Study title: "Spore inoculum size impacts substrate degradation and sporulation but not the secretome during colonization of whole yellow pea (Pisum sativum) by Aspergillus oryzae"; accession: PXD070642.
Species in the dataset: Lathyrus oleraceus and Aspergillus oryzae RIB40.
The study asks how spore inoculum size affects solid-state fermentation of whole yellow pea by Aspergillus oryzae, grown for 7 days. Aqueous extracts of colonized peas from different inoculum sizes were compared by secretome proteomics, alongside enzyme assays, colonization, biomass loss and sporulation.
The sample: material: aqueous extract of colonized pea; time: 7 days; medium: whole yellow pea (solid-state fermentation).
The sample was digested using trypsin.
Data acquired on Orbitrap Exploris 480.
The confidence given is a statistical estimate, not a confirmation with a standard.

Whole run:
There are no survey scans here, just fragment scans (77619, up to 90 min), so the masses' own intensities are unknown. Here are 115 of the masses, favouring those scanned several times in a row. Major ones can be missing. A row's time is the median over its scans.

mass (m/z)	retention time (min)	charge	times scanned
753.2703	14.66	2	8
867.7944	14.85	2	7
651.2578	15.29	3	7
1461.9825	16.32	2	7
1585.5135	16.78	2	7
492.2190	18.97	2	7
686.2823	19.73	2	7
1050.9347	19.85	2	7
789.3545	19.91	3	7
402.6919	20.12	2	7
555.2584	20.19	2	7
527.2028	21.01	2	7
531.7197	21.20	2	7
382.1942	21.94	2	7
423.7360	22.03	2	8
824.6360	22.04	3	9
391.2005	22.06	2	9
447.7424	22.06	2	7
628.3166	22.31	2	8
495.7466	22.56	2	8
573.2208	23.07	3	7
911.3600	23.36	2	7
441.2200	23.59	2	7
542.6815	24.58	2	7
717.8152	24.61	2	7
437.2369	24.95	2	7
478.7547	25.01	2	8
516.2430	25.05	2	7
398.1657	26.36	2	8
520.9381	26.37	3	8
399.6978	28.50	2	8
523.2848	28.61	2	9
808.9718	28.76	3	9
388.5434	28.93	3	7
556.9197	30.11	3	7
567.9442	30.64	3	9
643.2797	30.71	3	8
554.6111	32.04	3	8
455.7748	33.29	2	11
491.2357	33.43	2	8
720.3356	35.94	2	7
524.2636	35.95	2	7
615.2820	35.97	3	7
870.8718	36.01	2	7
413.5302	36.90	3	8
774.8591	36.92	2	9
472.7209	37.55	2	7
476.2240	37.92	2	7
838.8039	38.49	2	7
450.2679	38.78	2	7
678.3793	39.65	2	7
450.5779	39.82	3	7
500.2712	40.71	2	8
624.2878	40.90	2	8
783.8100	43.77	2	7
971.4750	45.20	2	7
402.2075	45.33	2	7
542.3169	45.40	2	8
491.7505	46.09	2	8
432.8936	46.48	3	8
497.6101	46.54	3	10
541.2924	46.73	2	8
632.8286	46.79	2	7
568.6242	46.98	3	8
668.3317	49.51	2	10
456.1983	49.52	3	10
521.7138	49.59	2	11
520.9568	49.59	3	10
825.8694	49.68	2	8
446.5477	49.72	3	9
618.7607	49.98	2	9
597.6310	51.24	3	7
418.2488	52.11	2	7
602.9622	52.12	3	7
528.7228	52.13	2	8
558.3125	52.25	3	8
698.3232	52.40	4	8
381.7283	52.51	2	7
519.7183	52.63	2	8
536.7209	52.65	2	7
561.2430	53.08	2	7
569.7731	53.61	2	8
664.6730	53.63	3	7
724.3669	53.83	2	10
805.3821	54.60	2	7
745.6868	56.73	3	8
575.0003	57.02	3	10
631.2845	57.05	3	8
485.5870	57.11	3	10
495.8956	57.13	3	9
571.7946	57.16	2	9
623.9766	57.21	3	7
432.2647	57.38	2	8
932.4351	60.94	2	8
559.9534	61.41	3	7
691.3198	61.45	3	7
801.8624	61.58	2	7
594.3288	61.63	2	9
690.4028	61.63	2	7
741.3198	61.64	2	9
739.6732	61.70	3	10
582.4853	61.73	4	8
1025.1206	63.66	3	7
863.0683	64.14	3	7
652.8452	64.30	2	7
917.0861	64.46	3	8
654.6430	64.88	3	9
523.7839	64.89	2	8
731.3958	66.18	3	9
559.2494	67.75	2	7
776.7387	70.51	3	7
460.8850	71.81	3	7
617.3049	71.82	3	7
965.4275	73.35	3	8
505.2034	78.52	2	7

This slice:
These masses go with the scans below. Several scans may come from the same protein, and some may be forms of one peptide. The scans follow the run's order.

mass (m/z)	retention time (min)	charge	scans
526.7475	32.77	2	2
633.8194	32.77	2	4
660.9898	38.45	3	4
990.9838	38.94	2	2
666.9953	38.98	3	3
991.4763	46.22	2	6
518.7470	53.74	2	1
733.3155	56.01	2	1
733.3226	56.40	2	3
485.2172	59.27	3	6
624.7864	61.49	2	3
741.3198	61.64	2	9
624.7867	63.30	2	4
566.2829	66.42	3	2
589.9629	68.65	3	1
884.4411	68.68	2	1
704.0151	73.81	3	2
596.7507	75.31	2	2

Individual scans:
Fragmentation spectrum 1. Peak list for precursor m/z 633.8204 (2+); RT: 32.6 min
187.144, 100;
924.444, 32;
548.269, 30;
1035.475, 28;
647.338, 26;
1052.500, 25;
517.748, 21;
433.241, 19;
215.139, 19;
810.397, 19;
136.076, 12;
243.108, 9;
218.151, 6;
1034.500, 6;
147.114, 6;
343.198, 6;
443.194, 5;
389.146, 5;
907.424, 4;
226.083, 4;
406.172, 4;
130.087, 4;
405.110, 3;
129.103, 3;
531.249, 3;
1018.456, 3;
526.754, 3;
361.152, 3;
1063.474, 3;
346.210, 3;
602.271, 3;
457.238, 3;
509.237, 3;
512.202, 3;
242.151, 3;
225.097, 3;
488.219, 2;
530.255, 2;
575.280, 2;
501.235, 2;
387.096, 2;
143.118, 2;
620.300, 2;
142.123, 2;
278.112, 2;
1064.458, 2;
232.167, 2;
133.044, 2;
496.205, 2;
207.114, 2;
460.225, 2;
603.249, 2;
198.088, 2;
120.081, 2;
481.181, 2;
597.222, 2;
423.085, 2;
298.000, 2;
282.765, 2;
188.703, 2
Matched peaks: y(1) +K = 147.114; y(2) +A = 218.151; y(3) +Q = 346.210; y(4) +S = 433.241; y(5) +D = 548.269; y(6) +V = 647.338; y(7) +Y = 810.397; y(8) +N = 924.444; y(9) +Q = 1052.500; y(9) 2+ = 526.754; b(2) +TI = 215.139; b(3) +Q = 343.198; b(4) +N = 457.238; b(5) +Y = 620.300; y(1)-H2O = 129.103; y(1)-NH3 = 130.087; y(5)-H2O = 530.255; y(5)-NH3 = 531.249; y(8)-NH3 = 907.424; y(9)-H2O = 1034.500; y(9)-NH3 = 1035.475; y(9)-H2O 2+ = 517.748; a(2) = 187.144; int(IQ) = 242.151; int(QN) = 243.108; int(NY) = 278.112; int(QNY) = 406.172; imm. Y = 136.076
Top hit: TIQNYVDSQAK
Confidence in the match: high

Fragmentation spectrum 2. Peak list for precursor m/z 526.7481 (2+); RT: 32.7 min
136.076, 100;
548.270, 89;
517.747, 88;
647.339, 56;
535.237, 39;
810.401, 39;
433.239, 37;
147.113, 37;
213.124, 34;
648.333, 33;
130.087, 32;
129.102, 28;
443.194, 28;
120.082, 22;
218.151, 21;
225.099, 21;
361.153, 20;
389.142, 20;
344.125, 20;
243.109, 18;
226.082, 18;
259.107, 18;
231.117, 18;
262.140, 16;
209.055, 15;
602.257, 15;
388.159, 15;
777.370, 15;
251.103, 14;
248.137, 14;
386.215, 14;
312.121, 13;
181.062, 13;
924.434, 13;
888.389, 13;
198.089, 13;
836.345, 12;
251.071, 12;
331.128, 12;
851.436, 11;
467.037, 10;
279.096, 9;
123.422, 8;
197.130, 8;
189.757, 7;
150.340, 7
Against scan 1, this peptide measures about 214.14 Da lighter. The peaks in common include that scan's y(1), y(2), y(4), y(5), y(6) and y(7).
Matched peaks: y(1) +K = 147.113; y(2) +A = 218.151; y(4) +SQ = 433.239; y(5) +D = 548.270; y(6) +V = 647.339; y(7) +Y = 810.401; b(2) +QN = 243.109; y(1)-H2O = 129.102; y(1)-NH3 = 130.087; b(2)-H2O = 225.099; b(2)-NH3 = 226.082; b(3)-H2O = 388.159; b(3)-NH3 = 389.142; b(5)-H2O = 602.257; b(8)-H2O = 888.389; precursor-H2O 2+ = 517.747; int(DSQ) = 331.128; imm. Y = 136.076
Top hit: QNYVDSQAK
Confidence in the match: fairly high

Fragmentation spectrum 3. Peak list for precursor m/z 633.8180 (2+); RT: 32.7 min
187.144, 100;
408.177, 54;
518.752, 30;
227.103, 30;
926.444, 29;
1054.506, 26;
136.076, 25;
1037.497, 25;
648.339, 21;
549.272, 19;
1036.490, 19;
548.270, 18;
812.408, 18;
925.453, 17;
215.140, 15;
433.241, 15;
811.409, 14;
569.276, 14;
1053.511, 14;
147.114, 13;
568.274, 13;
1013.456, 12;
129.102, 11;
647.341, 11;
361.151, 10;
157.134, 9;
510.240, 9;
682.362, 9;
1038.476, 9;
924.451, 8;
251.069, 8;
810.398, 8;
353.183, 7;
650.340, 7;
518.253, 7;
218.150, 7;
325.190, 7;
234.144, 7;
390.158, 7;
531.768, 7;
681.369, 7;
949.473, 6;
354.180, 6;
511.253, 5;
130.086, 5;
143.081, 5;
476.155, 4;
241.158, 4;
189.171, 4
The same precursor as scan 1 and at about the same time. Shared peaks include that scan's b(2), y(1), y(2), y(4), y(5), y(6), y(7) and y(8).
Matched peaks: y(1) +K = 147.114; y(2) +A = 218.150; y(4) +SQ = 433.241; y(5) +D = 548.270; y(6) +V = 647.341; y(7) +Y = 810.398; y(8) +N = 924.451; b(2) +TI = 215.140; y(1)-H2O = 129.102; y(1)-NH3 = 130.086; b(3)-H2O = 325.190; a(2) = 187.144; imm. Y = 136.076
Top hit: TIQNYVDSQAK
Confidence in the match: high

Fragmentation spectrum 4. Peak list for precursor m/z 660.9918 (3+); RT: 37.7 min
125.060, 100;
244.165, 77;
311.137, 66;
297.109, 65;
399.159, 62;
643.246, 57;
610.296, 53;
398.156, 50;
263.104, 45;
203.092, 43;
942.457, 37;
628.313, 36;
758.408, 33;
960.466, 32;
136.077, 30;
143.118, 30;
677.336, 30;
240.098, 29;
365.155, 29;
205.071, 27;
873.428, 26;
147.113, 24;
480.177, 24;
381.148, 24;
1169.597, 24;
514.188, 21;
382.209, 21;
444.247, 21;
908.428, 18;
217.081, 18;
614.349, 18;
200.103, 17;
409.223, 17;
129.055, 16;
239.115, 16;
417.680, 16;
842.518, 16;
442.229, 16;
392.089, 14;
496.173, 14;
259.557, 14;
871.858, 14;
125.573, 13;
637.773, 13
Matched peaks: y(1) +K = 147.113; y(2) +P = 244.165; y(4) +AE = 444.247; y(6) +GL = 614.349; y(8) +GS = 758.408; y(9) +D = 873.428; y(10) +S[Dehydrated] = 942.457; y(13) +GGL = 1169.597; y(15) 2+ +PS = 677.336; b(6) = 628.313; b(2)-H2O = 239.115; b(2)-NH3 = 240.098; b(3)-NH3 = 311.137; b(4)-H2O = 409.223; b(6)-H2O = 610.296; b(10)-H2O = 908.428
Top hit: QQAVSNPSGGLS[Dehydrated]DGSGLAEPK
Confidence in the match: very low
Not ruled out: QQAVSNPS[Dehydrated]GGLSDGSGLAEPK [very low]
The doubt is over which residue is modified.

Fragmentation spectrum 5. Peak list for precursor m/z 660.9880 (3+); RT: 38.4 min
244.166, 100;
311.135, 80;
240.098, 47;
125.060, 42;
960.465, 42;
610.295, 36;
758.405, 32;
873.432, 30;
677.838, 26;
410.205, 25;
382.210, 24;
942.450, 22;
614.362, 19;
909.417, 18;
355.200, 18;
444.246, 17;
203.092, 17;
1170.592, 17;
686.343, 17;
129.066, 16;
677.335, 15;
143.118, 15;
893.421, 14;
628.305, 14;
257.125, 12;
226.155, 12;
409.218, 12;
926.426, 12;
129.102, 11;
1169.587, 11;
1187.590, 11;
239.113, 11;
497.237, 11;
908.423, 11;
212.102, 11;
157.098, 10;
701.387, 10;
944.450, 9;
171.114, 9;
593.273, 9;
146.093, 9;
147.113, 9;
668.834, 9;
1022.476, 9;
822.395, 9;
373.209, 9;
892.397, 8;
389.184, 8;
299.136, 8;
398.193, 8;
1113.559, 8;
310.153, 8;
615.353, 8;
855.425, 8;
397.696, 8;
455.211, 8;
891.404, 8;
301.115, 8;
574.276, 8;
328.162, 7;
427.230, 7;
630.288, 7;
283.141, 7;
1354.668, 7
Matched peaks: y(1) +K = 147.113; y(2) +P = 244.166; y(3) +E = 373.209; y(4) +A = 444.246; y(7) +SGL = 701.387; y(8) +G = 758.405; y(9) +D = 873.432; y(10) +S = 960.465; y(13) +GGL = 1187.590; y(15) 2+ +PS[Dehydrated] = 677.335; b(2) +QQ = 257.125; b(3) +A = 328.162; b(4) +V = 427.230; b(6) +SN = 628.305; b(10) = 908.423; y(1)-H2O = 129.102; y(2)-H2O = 226.155; y(3)-H2O = 355.200; y(9)-H2O = 855.425; y(10)-H2O = 942.450; y(13)-H2O = 1169.587; b(2)-H2O = 239.113; b(2)-NH3 = 240.098; b(3)-H2O = 310.153; b(3)-NH3 = 311.135; b(4)-H2O = 409.218; b(4)-NH3 = 410.205; b(5)-NH3 = 497.237; b(6)-H2O = 610.295; b(10)-NH3 = 891.404; int(AV-CO) = 143.118; int(AV) = 171.114; int(NP) = 212.102; int(SNP) = 299.136
Top hit: QQAVSNPS[Dehydrated]GGLSDGSGLAEPK
Confidence in the match: medium
Not ruled out: QQAVSNPSGGLS[Dehydrated]DGSGLAEPK [very low]
The doubt is over which residue is modified.

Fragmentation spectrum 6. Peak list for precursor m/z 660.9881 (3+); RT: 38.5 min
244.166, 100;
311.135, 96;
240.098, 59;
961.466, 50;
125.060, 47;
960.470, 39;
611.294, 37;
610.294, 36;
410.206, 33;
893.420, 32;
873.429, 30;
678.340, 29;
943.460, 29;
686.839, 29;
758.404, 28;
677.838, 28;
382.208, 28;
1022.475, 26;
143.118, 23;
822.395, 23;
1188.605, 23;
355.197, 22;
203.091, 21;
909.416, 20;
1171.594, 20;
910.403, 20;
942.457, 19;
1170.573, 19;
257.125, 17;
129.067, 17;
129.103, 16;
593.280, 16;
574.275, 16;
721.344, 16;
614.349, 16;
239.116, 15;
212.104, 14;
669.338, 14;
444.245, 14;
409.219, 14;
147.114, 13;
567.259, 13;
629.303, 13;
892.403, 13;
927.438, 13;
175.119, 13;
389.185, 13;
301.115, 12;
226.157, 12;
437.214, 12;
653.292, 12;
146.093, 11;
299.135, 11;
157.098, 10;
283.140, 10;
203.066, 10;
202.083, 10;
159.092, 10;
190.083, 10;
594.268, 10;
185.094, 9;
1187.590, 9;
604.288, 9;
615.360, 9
Matched peaks: y(1) +K = 147.114; y(2) +P = 244.166; y(4) +AE = 444.245; y(6) +GL = 614.349; y(8) +GS = 758.404; y(9) +D = 873.429; y(9) 2+ = 437.214; y(10) +S = 960.470; y(13) +GGL = 1187.590; b(2) +QQ = 257.125; y(1)-H2O = 129.103; y(2)-H2O = 226.157; y(3)-H2O = 355.197; y(10)-H2O = 942.457; y(13)-NH3 = 1170.573; b(2)-H2O = 239.116; b(2)-NH3 = 240.098; b(3)-NH3 = 311.135; b(4)-H2O = 409.219; b(4)-NH3 = 410.206; b(6)-H2O = 610.294; int(SN) = 202.083; int(SD) = 203.066; int(NP) = 212.104; int(SNP) = 299.135
Top hit: QQAVSNPS[Dehydrated]GGLSDGSGLAEPK
Confidence in the match: low
Not ruled out: QQAVS[Dehydrated]NPSGGLSDGSGLAEPK [low]
The doubt is over which residue is modified.

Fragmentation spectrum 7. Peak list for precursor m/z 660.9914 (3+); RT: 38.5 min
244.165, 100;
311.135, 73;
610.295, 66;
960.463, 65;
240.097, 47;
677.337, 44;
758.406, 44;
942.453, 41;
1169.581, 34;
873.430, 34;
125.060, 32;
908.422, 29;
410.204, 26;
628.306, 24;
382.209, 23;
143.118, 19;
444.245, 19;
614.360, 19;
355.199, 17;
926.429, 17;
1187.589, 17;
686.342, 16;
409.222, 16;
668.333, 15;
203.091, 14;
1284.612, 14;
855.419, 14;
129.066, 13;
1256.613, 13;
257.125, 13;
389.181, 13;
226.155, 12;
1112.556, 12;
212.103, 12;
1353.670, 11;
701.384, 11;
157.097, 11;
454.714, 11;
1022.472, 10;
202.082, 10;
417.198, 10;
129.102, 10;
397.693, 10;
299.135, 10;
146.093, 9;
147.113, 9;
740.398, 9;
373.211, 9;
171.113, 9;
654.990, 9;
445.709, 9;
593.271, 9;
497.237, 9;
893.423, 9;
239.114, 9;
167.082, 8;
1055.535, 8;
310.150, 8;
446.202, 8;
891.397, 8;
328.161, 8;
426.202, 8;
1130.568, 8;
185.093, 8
Matched peaks: none made
Top hit: unidentified

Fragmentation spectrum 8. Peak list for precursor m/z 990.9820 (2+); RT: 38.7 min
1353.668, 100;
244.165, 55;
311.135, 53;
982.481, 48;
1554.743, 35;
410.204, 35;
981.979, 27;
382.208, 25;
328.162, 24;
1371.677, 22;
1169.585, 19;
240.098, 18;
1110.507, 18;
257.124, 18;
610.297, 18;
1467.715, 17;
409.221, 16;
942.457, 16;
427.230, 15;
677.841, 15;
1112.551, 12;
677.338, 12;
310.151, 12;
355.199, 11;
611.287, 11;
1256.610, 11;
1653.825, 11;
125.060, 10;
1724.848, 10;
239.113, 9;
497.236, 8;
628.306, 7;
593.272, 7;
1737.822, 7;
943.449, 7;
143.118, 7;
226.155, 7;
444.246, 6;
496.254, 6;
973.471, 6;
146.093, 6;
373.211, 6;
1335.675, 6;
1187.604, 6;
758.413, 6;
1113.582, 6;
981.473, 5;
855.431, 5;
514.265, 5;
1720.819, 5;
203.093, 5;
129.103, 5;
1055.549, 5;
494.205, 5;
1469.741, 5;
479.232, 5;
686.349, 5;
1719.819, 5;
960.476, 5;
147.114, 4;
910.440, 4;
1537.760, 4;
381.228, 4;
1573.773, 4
Matched peaks: none made
Top hit: unassigned

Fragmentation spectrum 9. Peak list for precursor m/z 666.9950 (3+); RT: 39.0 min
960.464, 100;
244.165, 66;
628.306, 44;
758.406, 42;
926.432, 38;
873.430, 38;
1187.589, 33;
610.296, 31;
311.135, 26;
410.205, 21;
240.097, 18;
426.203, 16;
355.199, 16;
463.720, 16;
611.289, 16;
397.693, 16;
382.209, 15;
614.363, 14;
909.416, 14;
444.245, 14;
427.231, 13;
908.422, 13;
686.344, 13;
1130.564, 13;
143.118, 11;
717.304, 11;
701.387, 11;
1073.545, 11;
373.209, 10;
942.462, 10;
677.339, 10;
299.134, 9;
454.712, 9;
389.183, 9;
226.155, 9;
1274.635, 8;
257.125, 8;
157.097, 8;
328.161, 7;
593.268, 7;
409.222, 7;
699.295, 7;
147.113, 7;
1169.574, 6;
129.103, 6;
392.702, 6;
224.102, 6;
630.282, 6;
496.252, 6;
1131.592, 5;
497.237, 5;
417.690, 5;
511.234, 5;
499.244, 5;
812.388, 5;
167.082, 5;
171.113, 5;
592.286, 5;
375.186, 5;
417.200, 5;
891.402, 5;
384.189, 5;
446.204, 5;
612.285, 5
Matched peaks: y(1) +K = 147.113; y(2) +P = 244.165; y(3) +E = 373.209; y(4) +A = 444.245; y(7) +SGL = 701.387; y(8) +G = 758.406; y(9) +D = 873.430; y(10) +S = 960.464; y(11) +L = 1073.545; y(12) +G = 1130.564; y(13) +G = 1187.589; y(14) +S = 1274.635; y(15) 2+ +P = 686.344; b(2) +QQ = 257.125; b(3) +A = 328.161; b(4) +V = 427.231; b(6) +SN = 628.306; b(8) +PS = 812.388; b(10) +GG = 926.432; y(1)-H2O = 129.103; y(2)-H2O = 226.155; y(3)-H2O = 355.199; y(10)-H2O = 942.462; y(13)-H2O = 1169.574; y(15)-H2O 2+ = 677.339; b(2)-NH3 = 240.097; b(3)-NH3 = 311.135; b(4)-H2O = 409.222; b(4)-NH3 = 410.205; b(5)-H2O = 496.252; b(5)-NH3 = 497.237; b(6)-H2O = 610.296; b(10)-H2O = 908.422; b(10)-NH3 = 909.416; int(AV-CO) = 143.118; int(AV) = 171.113; int(SNP) = 299.134
Top hit: QQAVSNPSGGLSDGSGLAEPK
Confidence in the match: high

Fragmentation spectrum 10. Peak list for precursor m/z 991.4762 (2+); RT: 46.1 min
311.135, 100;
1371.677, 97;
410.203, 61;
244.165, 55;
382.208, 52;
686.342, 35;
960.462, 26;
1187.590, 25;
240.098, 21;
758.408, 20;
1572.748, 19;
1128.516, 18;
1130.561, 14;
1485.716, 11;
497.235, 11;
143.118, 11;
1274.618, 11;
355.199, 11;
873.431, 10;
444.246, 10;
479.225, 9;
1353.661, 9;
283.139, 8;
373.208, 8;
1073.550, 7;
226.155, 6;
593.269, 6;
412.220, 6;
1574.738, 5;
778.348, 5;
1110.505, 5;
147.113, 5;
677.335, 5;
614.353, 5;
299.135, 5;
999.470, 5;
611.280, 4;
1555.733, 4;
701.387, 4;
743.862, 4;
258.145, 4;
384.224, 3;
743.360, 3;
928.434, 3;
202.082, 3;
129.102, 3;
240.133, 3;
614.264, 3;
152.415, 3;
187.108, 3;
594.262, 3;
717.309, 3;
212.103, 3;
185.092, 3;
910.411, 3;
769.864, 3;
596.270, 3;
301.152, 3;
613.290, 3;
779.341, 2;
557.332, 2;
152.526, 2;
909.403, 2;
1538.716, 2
Against scan 9, the neutral mass is about 17.03 Da lighter. The peaks in common include that scan's y(8), y(9), y(10), y(11), y(12), y(13), y(14) and y(15) 2+. Moved by the same mass: scan 9's b(2) to 240.098, b(3) to 311.135, b(4) to 410.203, b(6) to 611.280, b(10) to 909.403.
Matched peaks: y(1) +K = 147.113; y(2) +P = 244.165; y(3) +E = 373.208; y(4) +A = 444.246; y(5) +L = 557.332; y(6) +G = 614.353; y(7) +S = 701.387; y(8) +G = 758.408; y(9) +D = 873.431; y(10) +S = 960.462; y(11) +L = 1073.550; y(12) +G = 1130.561; y(13) +G = 1187.590; y(14) +S = 1274.618; y(15) +P = 1371.677; y(15) 2+ = 686.342; y(16) +N = 1485.716; y(16) 2+ = 743.360; y(17) +S = 1572.748; b(2) +[Gln->pyro-Glu]-QQ = 240.098; b(3) +A = 311.135; b(4) +V = 410.203; b(5) +S = 497.235; b(6) +N = 611.280; b(10) = 909.403; b(17) = 1538.716; y(1)-H2O = 129.102; y(2)-H2O = 226.155; y(3)-H2O = 355.199; y(15)-H2O = 1353.661; y(15)-H2O 2+ = 677.335; y(17)-NH3 = 1555.733; b(5)-H2O = 479.225; b(6)-H2O = 593.269; a(2) = 212.103; a(3) = 283.139; a(4) = 382.208; int(PS) = 185.092; int(VS) = 187.108; int(SN) = 202.082; int(AVS-H2O) = 240.133; int(AVS) = 258.145; int(SNP) = 299.135; int(VSN) = 301.152; int(PSGGL) = 412.220; y(16) 2+ iso1 = 743.862
Top hit: [Gln->pyro-Glu]-QQAVSNPSGGLSDGSGLAEPK
Confidence in the match: high

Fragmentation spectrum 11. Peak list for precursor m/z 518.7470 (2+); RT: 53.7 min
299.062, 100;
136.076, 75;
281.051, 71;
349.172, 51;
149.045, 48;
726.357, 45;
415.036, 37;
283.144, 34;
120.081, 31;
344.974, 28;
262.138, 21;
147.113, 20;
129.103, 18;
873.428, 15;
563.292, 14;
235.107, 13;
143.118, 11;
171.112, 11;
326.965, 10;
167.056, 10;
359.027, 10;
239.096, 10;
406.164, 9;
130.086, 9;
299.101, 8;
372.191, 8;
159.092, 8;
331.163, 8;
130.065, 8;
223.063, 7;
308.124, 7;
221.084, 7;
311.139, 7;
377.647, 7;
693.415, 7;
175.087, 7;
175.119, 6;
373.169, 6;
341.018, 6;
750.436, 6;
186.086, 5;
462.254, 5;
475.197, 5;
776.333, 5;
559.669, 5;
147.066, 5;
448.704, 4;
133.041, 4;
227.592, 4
Matched peaks: y(1) +R = 175.119; y(4) +TWT = 563.292; y(5) +Y = 726.357; y(6) +F = 873.428; b(2) +YF = 311.139; a(2) = 283.144; imm. F = 120.081; imm. Y = 136.076; imm. W = 159.092
Top hit: YFYTWTR
Confidence in the match: fairly high

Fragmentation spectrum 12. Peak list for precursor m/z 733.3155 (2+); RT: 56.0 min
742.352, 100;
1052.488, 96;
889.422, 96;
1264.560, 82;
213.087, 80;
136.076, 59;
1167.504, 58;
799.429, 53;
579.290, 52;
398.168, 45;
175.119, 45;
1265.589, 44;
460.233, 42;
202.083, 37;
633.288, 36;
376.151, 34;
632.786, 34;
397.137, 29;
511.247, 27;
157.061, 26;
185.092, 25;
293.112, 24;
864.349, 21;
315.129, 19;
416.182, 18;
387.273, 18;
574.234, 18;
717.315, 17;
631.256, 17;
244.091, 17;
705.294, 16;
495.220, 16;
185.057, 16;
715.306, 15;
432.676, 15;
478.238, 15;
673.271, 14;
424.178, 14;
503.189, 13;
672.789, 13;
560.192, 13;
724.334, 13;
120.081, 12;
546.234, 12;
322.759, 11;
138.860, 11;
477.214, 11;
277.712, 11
Matched peaks: y(1) +R = 175.119; y(3) +W[Oxidation]T = 478.238; y(4) +T = 579.290; y(5) +Y = 742.352; y(6) +F = 889.422; y(7) +Y = 1052.488; y(8) +D = 1167.504; y(9) +P = 1264.560; y(9) 2+ = 632.786; b(2) +SN = 202.083; y(3)-H2O = 460.233; y(5)-H2O = 724.334; b(2)-NH3 = 185.057; b(4)-NH3 = 397.137; b(5)-NH3 = 560.192; int(PD-CO) = 185.092; int(PD) = 213.087; int(PDY) = 376.151; imm. F = 120.081; imm. Y = 136.076; y(9) 2+ iso1 = 633.288
Top hit: SNPDYFYTW[Oxidation]TR
Confidence in the match: low

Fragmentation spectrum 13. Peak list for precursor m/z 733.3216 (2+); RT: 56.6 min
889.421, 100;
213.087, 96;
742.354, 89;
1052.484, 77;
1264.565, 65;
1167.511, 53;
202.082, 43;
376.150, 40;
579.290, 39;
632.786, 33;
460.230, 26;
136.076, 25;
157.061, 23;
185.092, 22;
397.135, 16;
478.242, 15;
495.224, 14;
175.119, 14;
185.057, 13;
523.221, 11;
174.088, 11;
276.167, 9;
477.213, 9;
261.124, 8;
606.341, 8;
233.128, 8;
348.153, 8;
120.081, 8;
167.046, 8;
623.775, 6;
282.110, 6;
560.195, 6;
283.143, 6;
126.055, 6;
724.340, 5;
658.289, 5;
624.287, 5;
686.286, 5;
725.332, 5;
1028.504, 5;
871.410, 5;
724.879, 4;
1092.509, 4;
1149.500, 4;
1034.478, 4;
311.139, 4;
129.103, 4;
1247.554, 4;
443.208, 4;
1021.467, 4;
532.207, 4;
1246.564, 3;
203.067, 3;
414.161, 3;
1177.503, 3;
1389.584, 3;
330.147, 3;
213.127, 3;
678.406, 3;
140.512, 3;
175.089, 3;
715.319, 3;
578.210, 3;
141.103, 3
Matched peaks: y(1) +R = 175.119; y(2) +T = 276.167; y(3) +W[Oxidation] = 478.242; y(4) +T = 579.290; y(5) +Y = 742.354; y(6) +F = 889.421; y(7) +Y = 1052.484; y(8) +D = 1167.511; y(9) +P = 1264.565; y(9) 2+ = 632.786; b(2) +SN = 202.082; b(4) +PD = 414.161; y(3)-H2O = 460.230; y(5)-H2O = 724.340; y(5)-NH3 = 725.332; y(6)-H2O = 871.410; y(7)-H2O = 1034.478; y(8)-H2O = 1149.500; y(9)-H2O = 1246.564; y(9)-H2O 2+ = 623.775; b(2)-NH3 = 185.057; b(3)-NH3 = 282.110; b(4)-NH3 = 397.135; b(5)-NH3 = 560.195; a(2) = 174.088; int(PD-CO) = 185.092; int(PD) = 213.087; int(YF-CO) = 283.143; int(YF) = 311.139; int(PDY) = 376.150; int(PDYF) = 523.221; int(PDYFY) = 686.286; imm. F = 120.081; imm. Y = 136.076; a(2) iso1 = 175.089
Top hit: SNPDYFYTW[Oxidation]TR
Confidence in the match: fairly high

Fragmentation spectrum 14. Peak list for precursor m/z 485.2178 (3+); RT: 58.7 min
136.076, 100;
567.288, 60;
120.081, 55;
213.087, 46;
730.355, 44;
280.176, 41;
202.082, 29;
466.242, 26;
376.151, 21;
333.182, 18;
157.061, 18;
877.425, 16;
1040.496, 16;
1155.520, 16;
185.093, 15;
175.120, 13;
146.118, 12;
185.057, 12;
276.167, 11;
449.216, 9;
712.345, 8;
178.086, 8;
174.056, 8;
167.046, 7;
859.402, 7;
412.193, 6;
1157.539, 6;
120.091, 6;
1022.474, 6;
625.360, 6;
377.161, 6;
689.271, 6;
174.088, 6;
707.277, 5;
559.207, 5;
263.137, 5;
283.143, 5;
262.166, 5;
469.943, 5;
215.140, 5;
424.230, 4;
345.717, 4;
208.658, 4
Against scan 13, the neutral mass is about 12.00 Da lighter. Shared peaks include scan 13's b(2), y(1) and y(2). Moved by the same mass: that scan's y(3) to 466.242, y(4) to 567.288, y(5) to 730.355, y(6) to 877.425, y(7) to 1040.496.
Matched peaks: y(1) +R = 175.120; y(2) +T = 276.167; y(3) +W[Trp->Kynurenin] = 466.242; y(4) +T = 567.288; y(5) +Y = 730.355; y(6) +F = 877.425; y(7) +Y = 1040.496; y(8) +D = 1155.520; b(2) +SN = 202.082; y(3)-NH3 = 449.216; y(5)-H2O = 712.345; y(6)-H2O = 859.402; y(7)-H2O = 1022.474; b(2)-NH3 = 185.057; b(5)-H2O = 559.207; b(6)-NH3 = 707.277; a(2) = 174.088; int(PD-CO) = 185.093; int(PD) = 213.087; int(PDY) = 376.151; imm. F = 120.081; imm. Y = 136.076
Top hit: SNPDYFYTW[Trp->Kynurenin]TR
Confidence in the match: fairly high

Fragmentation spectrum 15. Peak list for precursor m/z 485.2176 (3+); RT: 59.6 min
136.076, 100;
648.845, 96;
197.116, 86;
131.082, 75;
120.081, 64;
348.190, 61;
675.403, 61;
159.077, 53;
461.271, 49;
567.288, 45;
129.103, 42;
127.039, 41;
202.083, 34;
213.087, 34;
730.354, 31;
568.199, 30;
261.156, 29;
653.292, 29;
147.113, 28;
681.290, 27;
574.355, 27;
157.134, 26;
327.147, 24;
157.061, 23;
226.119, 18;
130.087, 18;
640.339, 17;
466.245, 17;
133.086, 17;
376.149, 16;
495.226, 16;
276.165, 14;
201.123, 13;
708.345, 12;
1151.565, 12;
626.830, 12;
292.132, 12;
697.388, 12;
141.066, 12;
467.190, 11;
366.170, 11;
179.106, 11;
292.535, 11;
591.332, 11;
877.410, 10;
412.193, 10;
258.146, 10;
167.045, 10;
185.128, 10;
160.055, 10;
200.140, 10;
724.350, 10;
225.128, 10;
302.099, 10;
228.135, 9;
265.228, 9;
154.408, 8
The same precursor as scan 14. The peaks in common include that scan's b(2), y(2), y(3), y(4), y(5) and y(6).
Matched peaks: y(2) +TR = 276.165; y(3) +W[Trp->Kynurenin] = 466.245; y(4) +T = 567.288; y(5) +Y = 730.354; y(6) +F = 877.410; b(2) +SN = 202.083; int(PDY) = 376.149; imm. F = 120.081; imm. Y = 136.076
Top hit: SNPDYFYTW[Trp->Kynurenin]TR
Confidence in the match: medium

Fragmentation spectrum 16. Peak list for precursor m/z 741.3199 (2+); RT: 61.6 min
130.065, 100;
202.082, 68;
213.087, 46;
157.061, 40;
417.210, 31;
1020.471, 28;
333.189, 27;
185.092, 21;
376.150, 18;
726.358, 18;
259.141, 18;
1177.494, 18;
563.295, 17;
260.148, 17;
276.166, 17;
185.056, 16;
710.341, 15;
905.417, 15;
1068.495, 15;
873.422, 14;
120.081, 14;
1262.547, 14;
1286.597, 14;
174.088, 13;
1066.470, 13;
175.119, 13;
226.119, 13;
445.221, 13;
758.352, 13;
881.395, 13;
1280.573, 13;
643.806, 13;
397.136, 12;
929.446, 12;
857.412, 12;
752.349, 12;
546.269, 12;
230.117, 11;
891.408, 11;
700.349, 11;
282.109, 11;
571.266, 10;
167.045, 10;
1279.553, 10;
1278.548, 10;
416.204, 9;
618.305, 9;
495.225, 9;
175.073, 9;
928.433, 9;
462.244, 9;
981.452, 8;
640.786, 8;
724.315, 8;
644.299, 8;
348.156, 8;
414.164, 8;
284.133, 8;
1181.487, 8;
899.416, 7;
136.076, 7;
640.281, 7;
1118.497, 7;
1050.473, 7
Matched peaks: none made
Top hit: no peptide assigned

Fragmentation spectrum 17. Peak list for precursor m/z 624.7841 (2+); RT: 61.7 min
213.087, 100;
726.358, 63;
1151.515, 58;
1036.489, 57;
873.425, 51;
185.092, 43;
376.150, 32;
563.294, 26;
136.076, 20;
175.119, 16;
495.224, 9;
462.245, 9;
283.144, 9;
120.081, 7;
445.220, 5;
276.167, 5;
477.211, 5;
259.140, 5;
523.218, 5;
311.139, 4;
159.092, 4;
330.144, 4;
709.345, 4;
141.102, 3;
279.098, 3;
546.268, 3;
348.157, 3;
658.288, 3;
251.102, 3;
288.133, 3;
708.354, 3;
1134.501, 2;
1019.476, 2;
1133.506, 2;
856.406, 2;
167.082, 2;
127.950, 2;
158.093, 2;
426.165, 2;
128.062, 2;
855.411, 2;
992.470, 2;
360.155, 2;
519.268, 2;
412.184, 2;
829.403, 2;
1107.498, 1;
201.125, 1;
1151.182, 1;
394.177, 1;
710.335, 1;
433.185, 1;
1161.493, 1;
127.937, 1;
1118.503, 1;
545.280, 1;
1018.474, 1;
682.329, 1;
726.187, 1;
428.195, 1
Compared with scan 11, this peptide measures about 212.07 Da heavier. Recurring here: scan 11's y(1), y(4), y(5) and y(6). Moved by the same mass: scan 11's b(2) to 523.218 (b(4) here).
Matched peaks: y(1) +R = 175.119; y(2) +T = 276.167; y(3) +W = 462.245; y(4) +T = 563.294; y(5) +Y = 726.358; y(6) +F = 873.425; y(7) +Y = 1036.489; y(8) +D = 1151.515; b(2) +PD = 213.087; b(3) +Y = 376.150; b(4) +F = 523.218; y(1)-NH3 = 158.093; y(2)-NH3 = 259.140; y(3)-NH3 = 445.220; y(4)-H2O = 545.280; y(4)-NH3 = 546.268; y(6)-H2O = 855.411; y(6)-NH3 = 856.406; y(7)-H2O = 1018.474; y(8)-H2O = 1133.506; a(2) = 185.092; a(3) = 348.157; a(4) = 495.224; int(DY-CO) = 251.102; int(DY) = 279.098; int(YF-CO) = 283.144; int(TW) = 288.133; int(YF) = 311.139; int(FYT-H2O) = 394.177; int(FYT) = 412.184; int(DYF) = 426.165; imm. F = 120.081; imm. Y = 136.076; imm. W = 159.092; y(8)-H2O iso1 = 1134.501
Top hit: PDYFYTWTR
Confidence in the match: high

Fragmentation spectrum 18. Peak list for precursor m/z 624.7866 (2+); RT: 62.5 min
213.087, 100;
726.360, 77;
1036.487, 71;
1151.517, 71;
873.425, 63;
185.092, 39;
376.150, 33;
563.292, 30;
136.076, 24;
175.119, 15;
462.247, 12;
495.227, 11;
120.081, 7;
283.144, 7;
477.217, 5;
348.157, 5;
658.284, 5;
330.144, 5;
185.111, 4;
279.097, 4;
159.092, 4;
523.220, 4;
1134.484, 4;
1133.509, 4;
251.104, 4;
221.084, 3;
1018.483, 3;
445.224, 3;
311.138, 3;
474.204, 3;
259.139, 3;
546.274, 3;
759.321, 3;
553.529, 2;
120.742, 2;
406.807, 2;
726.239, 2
The same precursor as scan 17. Shared peaks include that scan's b(4), y(1), y(3), y(4), y(5), y(6), y(7) and y(8).
Matched peaks: y(1) +R = 175.119; y(3) +WT = 462.247; y(4) +T = 563.292; y(5) +Y = 726.360; y(6) +F = 873.425; y(7) +Y = 1036.487; y(8) +D = 1151.517; b(2) +PD = 213.087; b(3) +Y = 376.150; b(4) +F = 523.220; y(2)-NH3 = 259.139; y(3)-NH3 = 445.224; y(4)-NH3 = 546.274; y(7)-H2O = 1018.483; y(8)-H2O = 1133.509; y(8)-NH3 = 1134.484; a(2) = 185.092; a(3) = 348.157; a(4) = 495.227; int(DY-CO) = 251.104; int(DY) = 279.097; int(YF-CO) = 283.144; int(YF) = 311.138; int(YFY) = 474.204; imm. F = 120.081; imm. Y = 136.076; imm. W = 159.092
Top hit: PDYFYTWTR
Confidence in the match: high

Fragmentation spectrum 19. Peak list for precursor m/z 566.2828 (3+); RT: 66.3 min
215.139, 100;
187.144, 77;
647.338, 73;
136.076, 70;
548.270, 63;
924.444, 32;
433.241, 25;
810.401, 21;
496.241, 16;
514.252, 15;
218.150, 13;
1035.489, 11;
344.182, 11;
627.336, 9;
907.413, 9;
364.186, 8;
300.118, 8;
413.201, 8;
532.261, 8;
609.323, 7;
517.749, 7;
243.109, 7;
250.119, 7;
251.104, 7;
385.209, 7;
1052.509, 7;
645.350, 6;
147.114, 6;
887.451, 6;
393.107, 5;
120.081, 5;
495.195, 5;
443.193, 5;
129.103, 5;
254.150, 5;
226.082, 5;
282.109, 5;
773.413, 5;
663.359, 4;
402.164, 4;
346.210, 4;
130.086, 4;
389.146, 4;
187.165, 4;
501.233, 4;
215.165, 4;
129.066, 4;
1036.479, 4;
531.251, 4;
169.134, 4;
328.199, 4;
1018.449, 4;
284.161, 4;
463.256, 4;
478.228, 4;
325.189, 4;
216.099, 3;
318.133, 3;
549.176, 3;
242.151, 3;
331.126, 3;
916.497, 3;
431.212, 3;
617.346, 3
Against scan 1, this peptide measures about 430.20 Da heavier. Shared peaks include that scan's y(2), y(3), y(4), y(5), y(6), y(7), y(8) and y(9). Moved by the same mass: scan 1's b(3) to 773.413 (b(7) here), b(4) to 887.451 (b(8) here).
Matched peaks: y(1) +K = 147.114; y(2) +A = 218.150; y(3) +Q = 346.210; y(4) +S = 433.241; y(5) +D = 548.270; y(6) +V = 647.338; y(7) +Y = 810.401; y(8) +N = 924.444; y(9) +Q = 1052.509; b(2) +TL = 215.139; b(3) +E = 344.182; b(4) +S = 431.212; b(5) +T = 532.261; b(6) +I = 645.350; b(7) +Q = 773.413; b(8) +N = 887.451; y(1)-H2O = 129.103; y(1)-NH3 = 130.086; y(3)-H2O = 328.199; y(5)-NH3 = 531.251; y(8)-NH3 = 907.413; y(9)-NH3 = 1035.489; y(9)-H2O 2+ = 517.749; b(4)-H2O = 413.201; b(5)-H2O = 514.252; b(6)-H2O = 627.336; a(2) = 187.144; int(SQ) = 216.099; int(IQ) = 242.151; int(QN) = 243.109; int(EST-H2O) = 300.118; int(EST) = 318.133; int(DSQ) = 331.126; int(DSQA) = 402.164; imm. Y = 136.076
Top hit: TLESTIQNYVDSQAK
Confidence in the match: high

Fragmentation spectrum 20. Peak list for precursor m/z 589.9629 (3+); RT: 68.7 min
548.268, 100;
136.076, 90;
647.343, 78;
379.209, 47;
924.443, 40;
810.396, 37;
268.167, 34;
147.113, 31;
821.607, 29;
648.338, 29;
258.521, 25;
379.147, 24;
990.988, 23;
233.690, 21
Compared with scan 19, this peptide measures about 71.04 Da heavier. Shared peaks include scan 19's y(1), y(5), y(6), y(7) and y(8).
Matched peaks: y(1) +K = 147.113; y(5) = 548.268; y(6) +V = 647.343; y(7) +Y = 810.396; y(8) +N = 924.443; b(3)-H2O = 268.167; imm. Y = 136.076
Top hit: ATLESTIQNYVDSQAK
Confidence in the match: fairly high

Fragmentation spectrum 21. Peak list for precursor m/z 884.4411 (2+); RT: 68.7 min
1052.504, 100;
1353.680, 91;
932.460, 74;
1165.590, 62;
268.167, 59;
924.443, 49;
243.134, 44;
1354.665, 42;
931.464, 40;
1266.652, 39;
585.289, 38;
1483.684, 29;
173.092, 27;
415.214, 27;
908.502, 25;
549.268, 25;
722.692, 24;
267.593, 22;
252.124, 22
Compared with scan 19, this peptide measures about 71.04 Da heavier. Recurring here: scan 19's y(8) and y(9). Shifted by that mass: that scan's b(3) to 415.214 (b(4) here).
Matched peaks: y(8) = 924.443; y(9) +Q = 1052.504; y(10) +I = 1165.590; y(11) +T = 1266.652; y(12) +S = 1353.680; b(2) +AT = 173.092; b(4) +LE = 415.214; b(3)-H2O = 268.167; b(6)-H2O = 585.289; int(LE) = 243.134
Top hit: ATLESTIQNYVDSQAK
Confidence in the match: fairly high

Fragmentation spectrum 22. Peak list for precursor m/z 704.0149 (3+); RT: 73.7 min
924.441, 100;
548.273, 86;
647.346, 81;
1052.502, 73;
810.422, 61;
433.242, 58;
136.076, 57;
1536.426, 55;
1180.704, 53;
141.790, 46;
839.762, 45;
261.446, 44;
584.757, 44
Compared with scan 20, the neutral mass is about 342.16 Da heavier. Recurring here: that scan's y(5), y(6) and y(8).
Matched peaks: y(4) = 433.242; y(5) +D = 548.273; y(6) +V = 647.346; y(8) +NY = 924.441; y(9) +Q = 1052.502; imm. Y = 136.076
Top hit: IGGDATLESTIQNYVDSQAK
Confidence in the match: fairly high

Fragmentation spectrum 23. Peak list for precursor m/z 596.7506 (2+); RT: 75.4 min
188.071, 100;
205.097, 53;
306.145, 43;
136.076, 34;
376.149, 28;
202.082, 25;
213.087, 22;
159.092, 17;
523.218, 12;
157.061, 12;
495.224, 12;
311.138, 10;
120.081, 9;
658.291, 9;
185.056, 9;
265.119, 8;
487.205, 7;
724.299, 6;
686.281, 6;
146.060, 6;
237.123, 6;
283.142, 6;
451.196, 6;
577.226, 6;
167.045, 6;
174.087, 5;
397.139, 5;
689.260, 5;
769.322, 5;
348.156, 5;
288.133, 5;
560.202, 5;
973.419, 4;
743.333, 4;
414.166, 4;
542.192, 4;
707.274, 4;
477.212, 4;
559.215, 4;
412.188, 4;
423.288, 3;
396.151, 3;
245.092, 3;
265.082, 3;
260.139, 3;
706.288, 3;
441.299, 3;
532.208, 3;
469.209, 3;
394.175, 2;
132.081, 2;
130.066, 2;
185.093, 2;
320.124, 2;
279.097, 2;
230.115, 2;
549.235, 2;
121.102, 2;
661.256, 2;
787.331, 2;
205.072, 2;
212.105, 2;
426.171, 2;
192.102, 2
Against scan 14, this peptide measures about 261.14 Da lighter. Recurring here: scan 14's b(2). Moved by the same mass: scan 14's y(3) to 205.097 (y(1) here), y(4) to 306.145 (y(2) here), y(5) to 469.209 (y(3) here).
Matched peaks: y(1) +W = 205.097; y(2) +T = 306.145; y(3) +Y = 469.209; b(2) +SN = 202.082; b(4) +PD = 414.166; b(5) +Y = 577.226; b(6) +F = 724.299; y(2)-H2O = 288.133; y(3)-H2O = 451.196; y(7)-H2O = 973.419; b(2)-NH3 = 185.056; b(4)-H2O = 396.151; b(4)-NH3 = 397.139; b(5)-H2O = 559.215; b(5)-NH3 = 560.202; b(6)-H2O = 706.288; b(6)-NH3 = 707.274; a(2) = 174.087; a(5) = 549.235; int(PD-CO) = 185.093; int(NP) = 212.105; int(PD) = 213.087; int(YT-CO) = 237.123; int(YT) = 265.119; int(DY) = 279.097; int(YF-CO) = 283.142; int(YF) = 311.138; int(PDY) = 376.149; int(FYT-H2O) = 394.175; int(FYT) = 412.188; int(PDYF) = 523.218; int(PDYFY) = 686.281; int(PDYFYT) = 787.331; imm. F = 120.081; imm. Y = 136.076; imm. W = 159.092
Top hit: SNPDYFYTW
Confidence in the match: high

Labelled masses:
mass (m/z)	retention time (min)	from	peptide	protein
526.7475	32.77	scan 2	QNYVDSQAK	glucan 1,4-alpha-glucosidase (Q2ULP9)
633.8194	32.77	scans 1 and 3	TIQNYVDSQAK	glucan 1,4-alpha-glucosidase (Q2ULP9)
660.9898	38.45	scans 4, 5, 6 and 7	QQAVSNPS[Dehydrated]GGLSDGSGLAEPK (uncertain)	glucan 1,4-alpha-glucosidase (Q2ULP9), if the peptide is right
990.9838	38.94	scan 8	unknown	-
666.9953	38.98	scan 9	QQAVSNPSGGLSDGSGLAEPK	glucan 1,4-alpha-glucosidase (Q2ULP9)
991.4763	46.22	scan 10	[Gln->pyro-Glu]-QQAVSNPSGGLSDGSGLAEPK	glucan 1,4-alpha-glucosidase (Q2ULP9)
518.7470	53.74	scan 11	YFYTWTR	glucan 1,4-alpha-glucosidase (Q2ULP9)
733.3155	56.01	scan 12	SNPDYFYTW[Oxidation]TR (only a guess)	glucan 1,4-alpha-glucosidase (Q2ULP9), if the peptide is right
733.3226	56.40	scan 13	SNPDYFYTW[Oxidation]TR	glucan 1,4-alpha-glucosidase (Q2ULP9)
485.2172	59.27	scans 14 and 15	SNPDYFYTW[Trp->Kynurenin]TR	glucan 1,4-alpha-glucosidase (Q2ULP9)
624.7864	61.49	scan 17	PDYFYTWTR	glucan 1,4-alpha-glucosidase (Q2ULP9)
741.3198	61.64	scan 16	unknown	-
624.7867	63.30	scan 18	PDYFYTWTR	glucan 1,4-alpha-glucosidase (Q2ULP9)
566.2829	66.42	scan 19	TLESTIQNYVDSQAK	glucan 1,4-alpha-glucosidase (Q2ULP9)
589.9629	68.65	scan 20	ATLESTIQNYVDSQAK	glucan 1,4-alpha-glucosidase (Q2ULP9)
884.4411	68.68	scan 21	ATLESTIQNYVDSQAK	glucan 1,4-alpha-glucosidase (Q2ULP9)
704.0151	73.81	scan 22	IGGDATLESTIQNYVDSQAK	glucan 1,4-alpha-glucosidase (Q2ULP9)
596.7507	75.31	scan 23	SNPDYFYTW	glucan 1,4-alpha-glucosidase (Q2ULP9)

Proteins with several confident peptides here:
- Scans 1, 2, 3, 6, 9, 10, 11, 13, 14, 17, 18, 19, 20, 21, 22 and 23: 10 peptides of glucan 1,4-alpha-glucosidase (AO090003000321, Q2ULP9). These scans cover residues 71-81 and 95-135 of its 493 residues. Scans 4, 5, 12 and 15 may belong here too.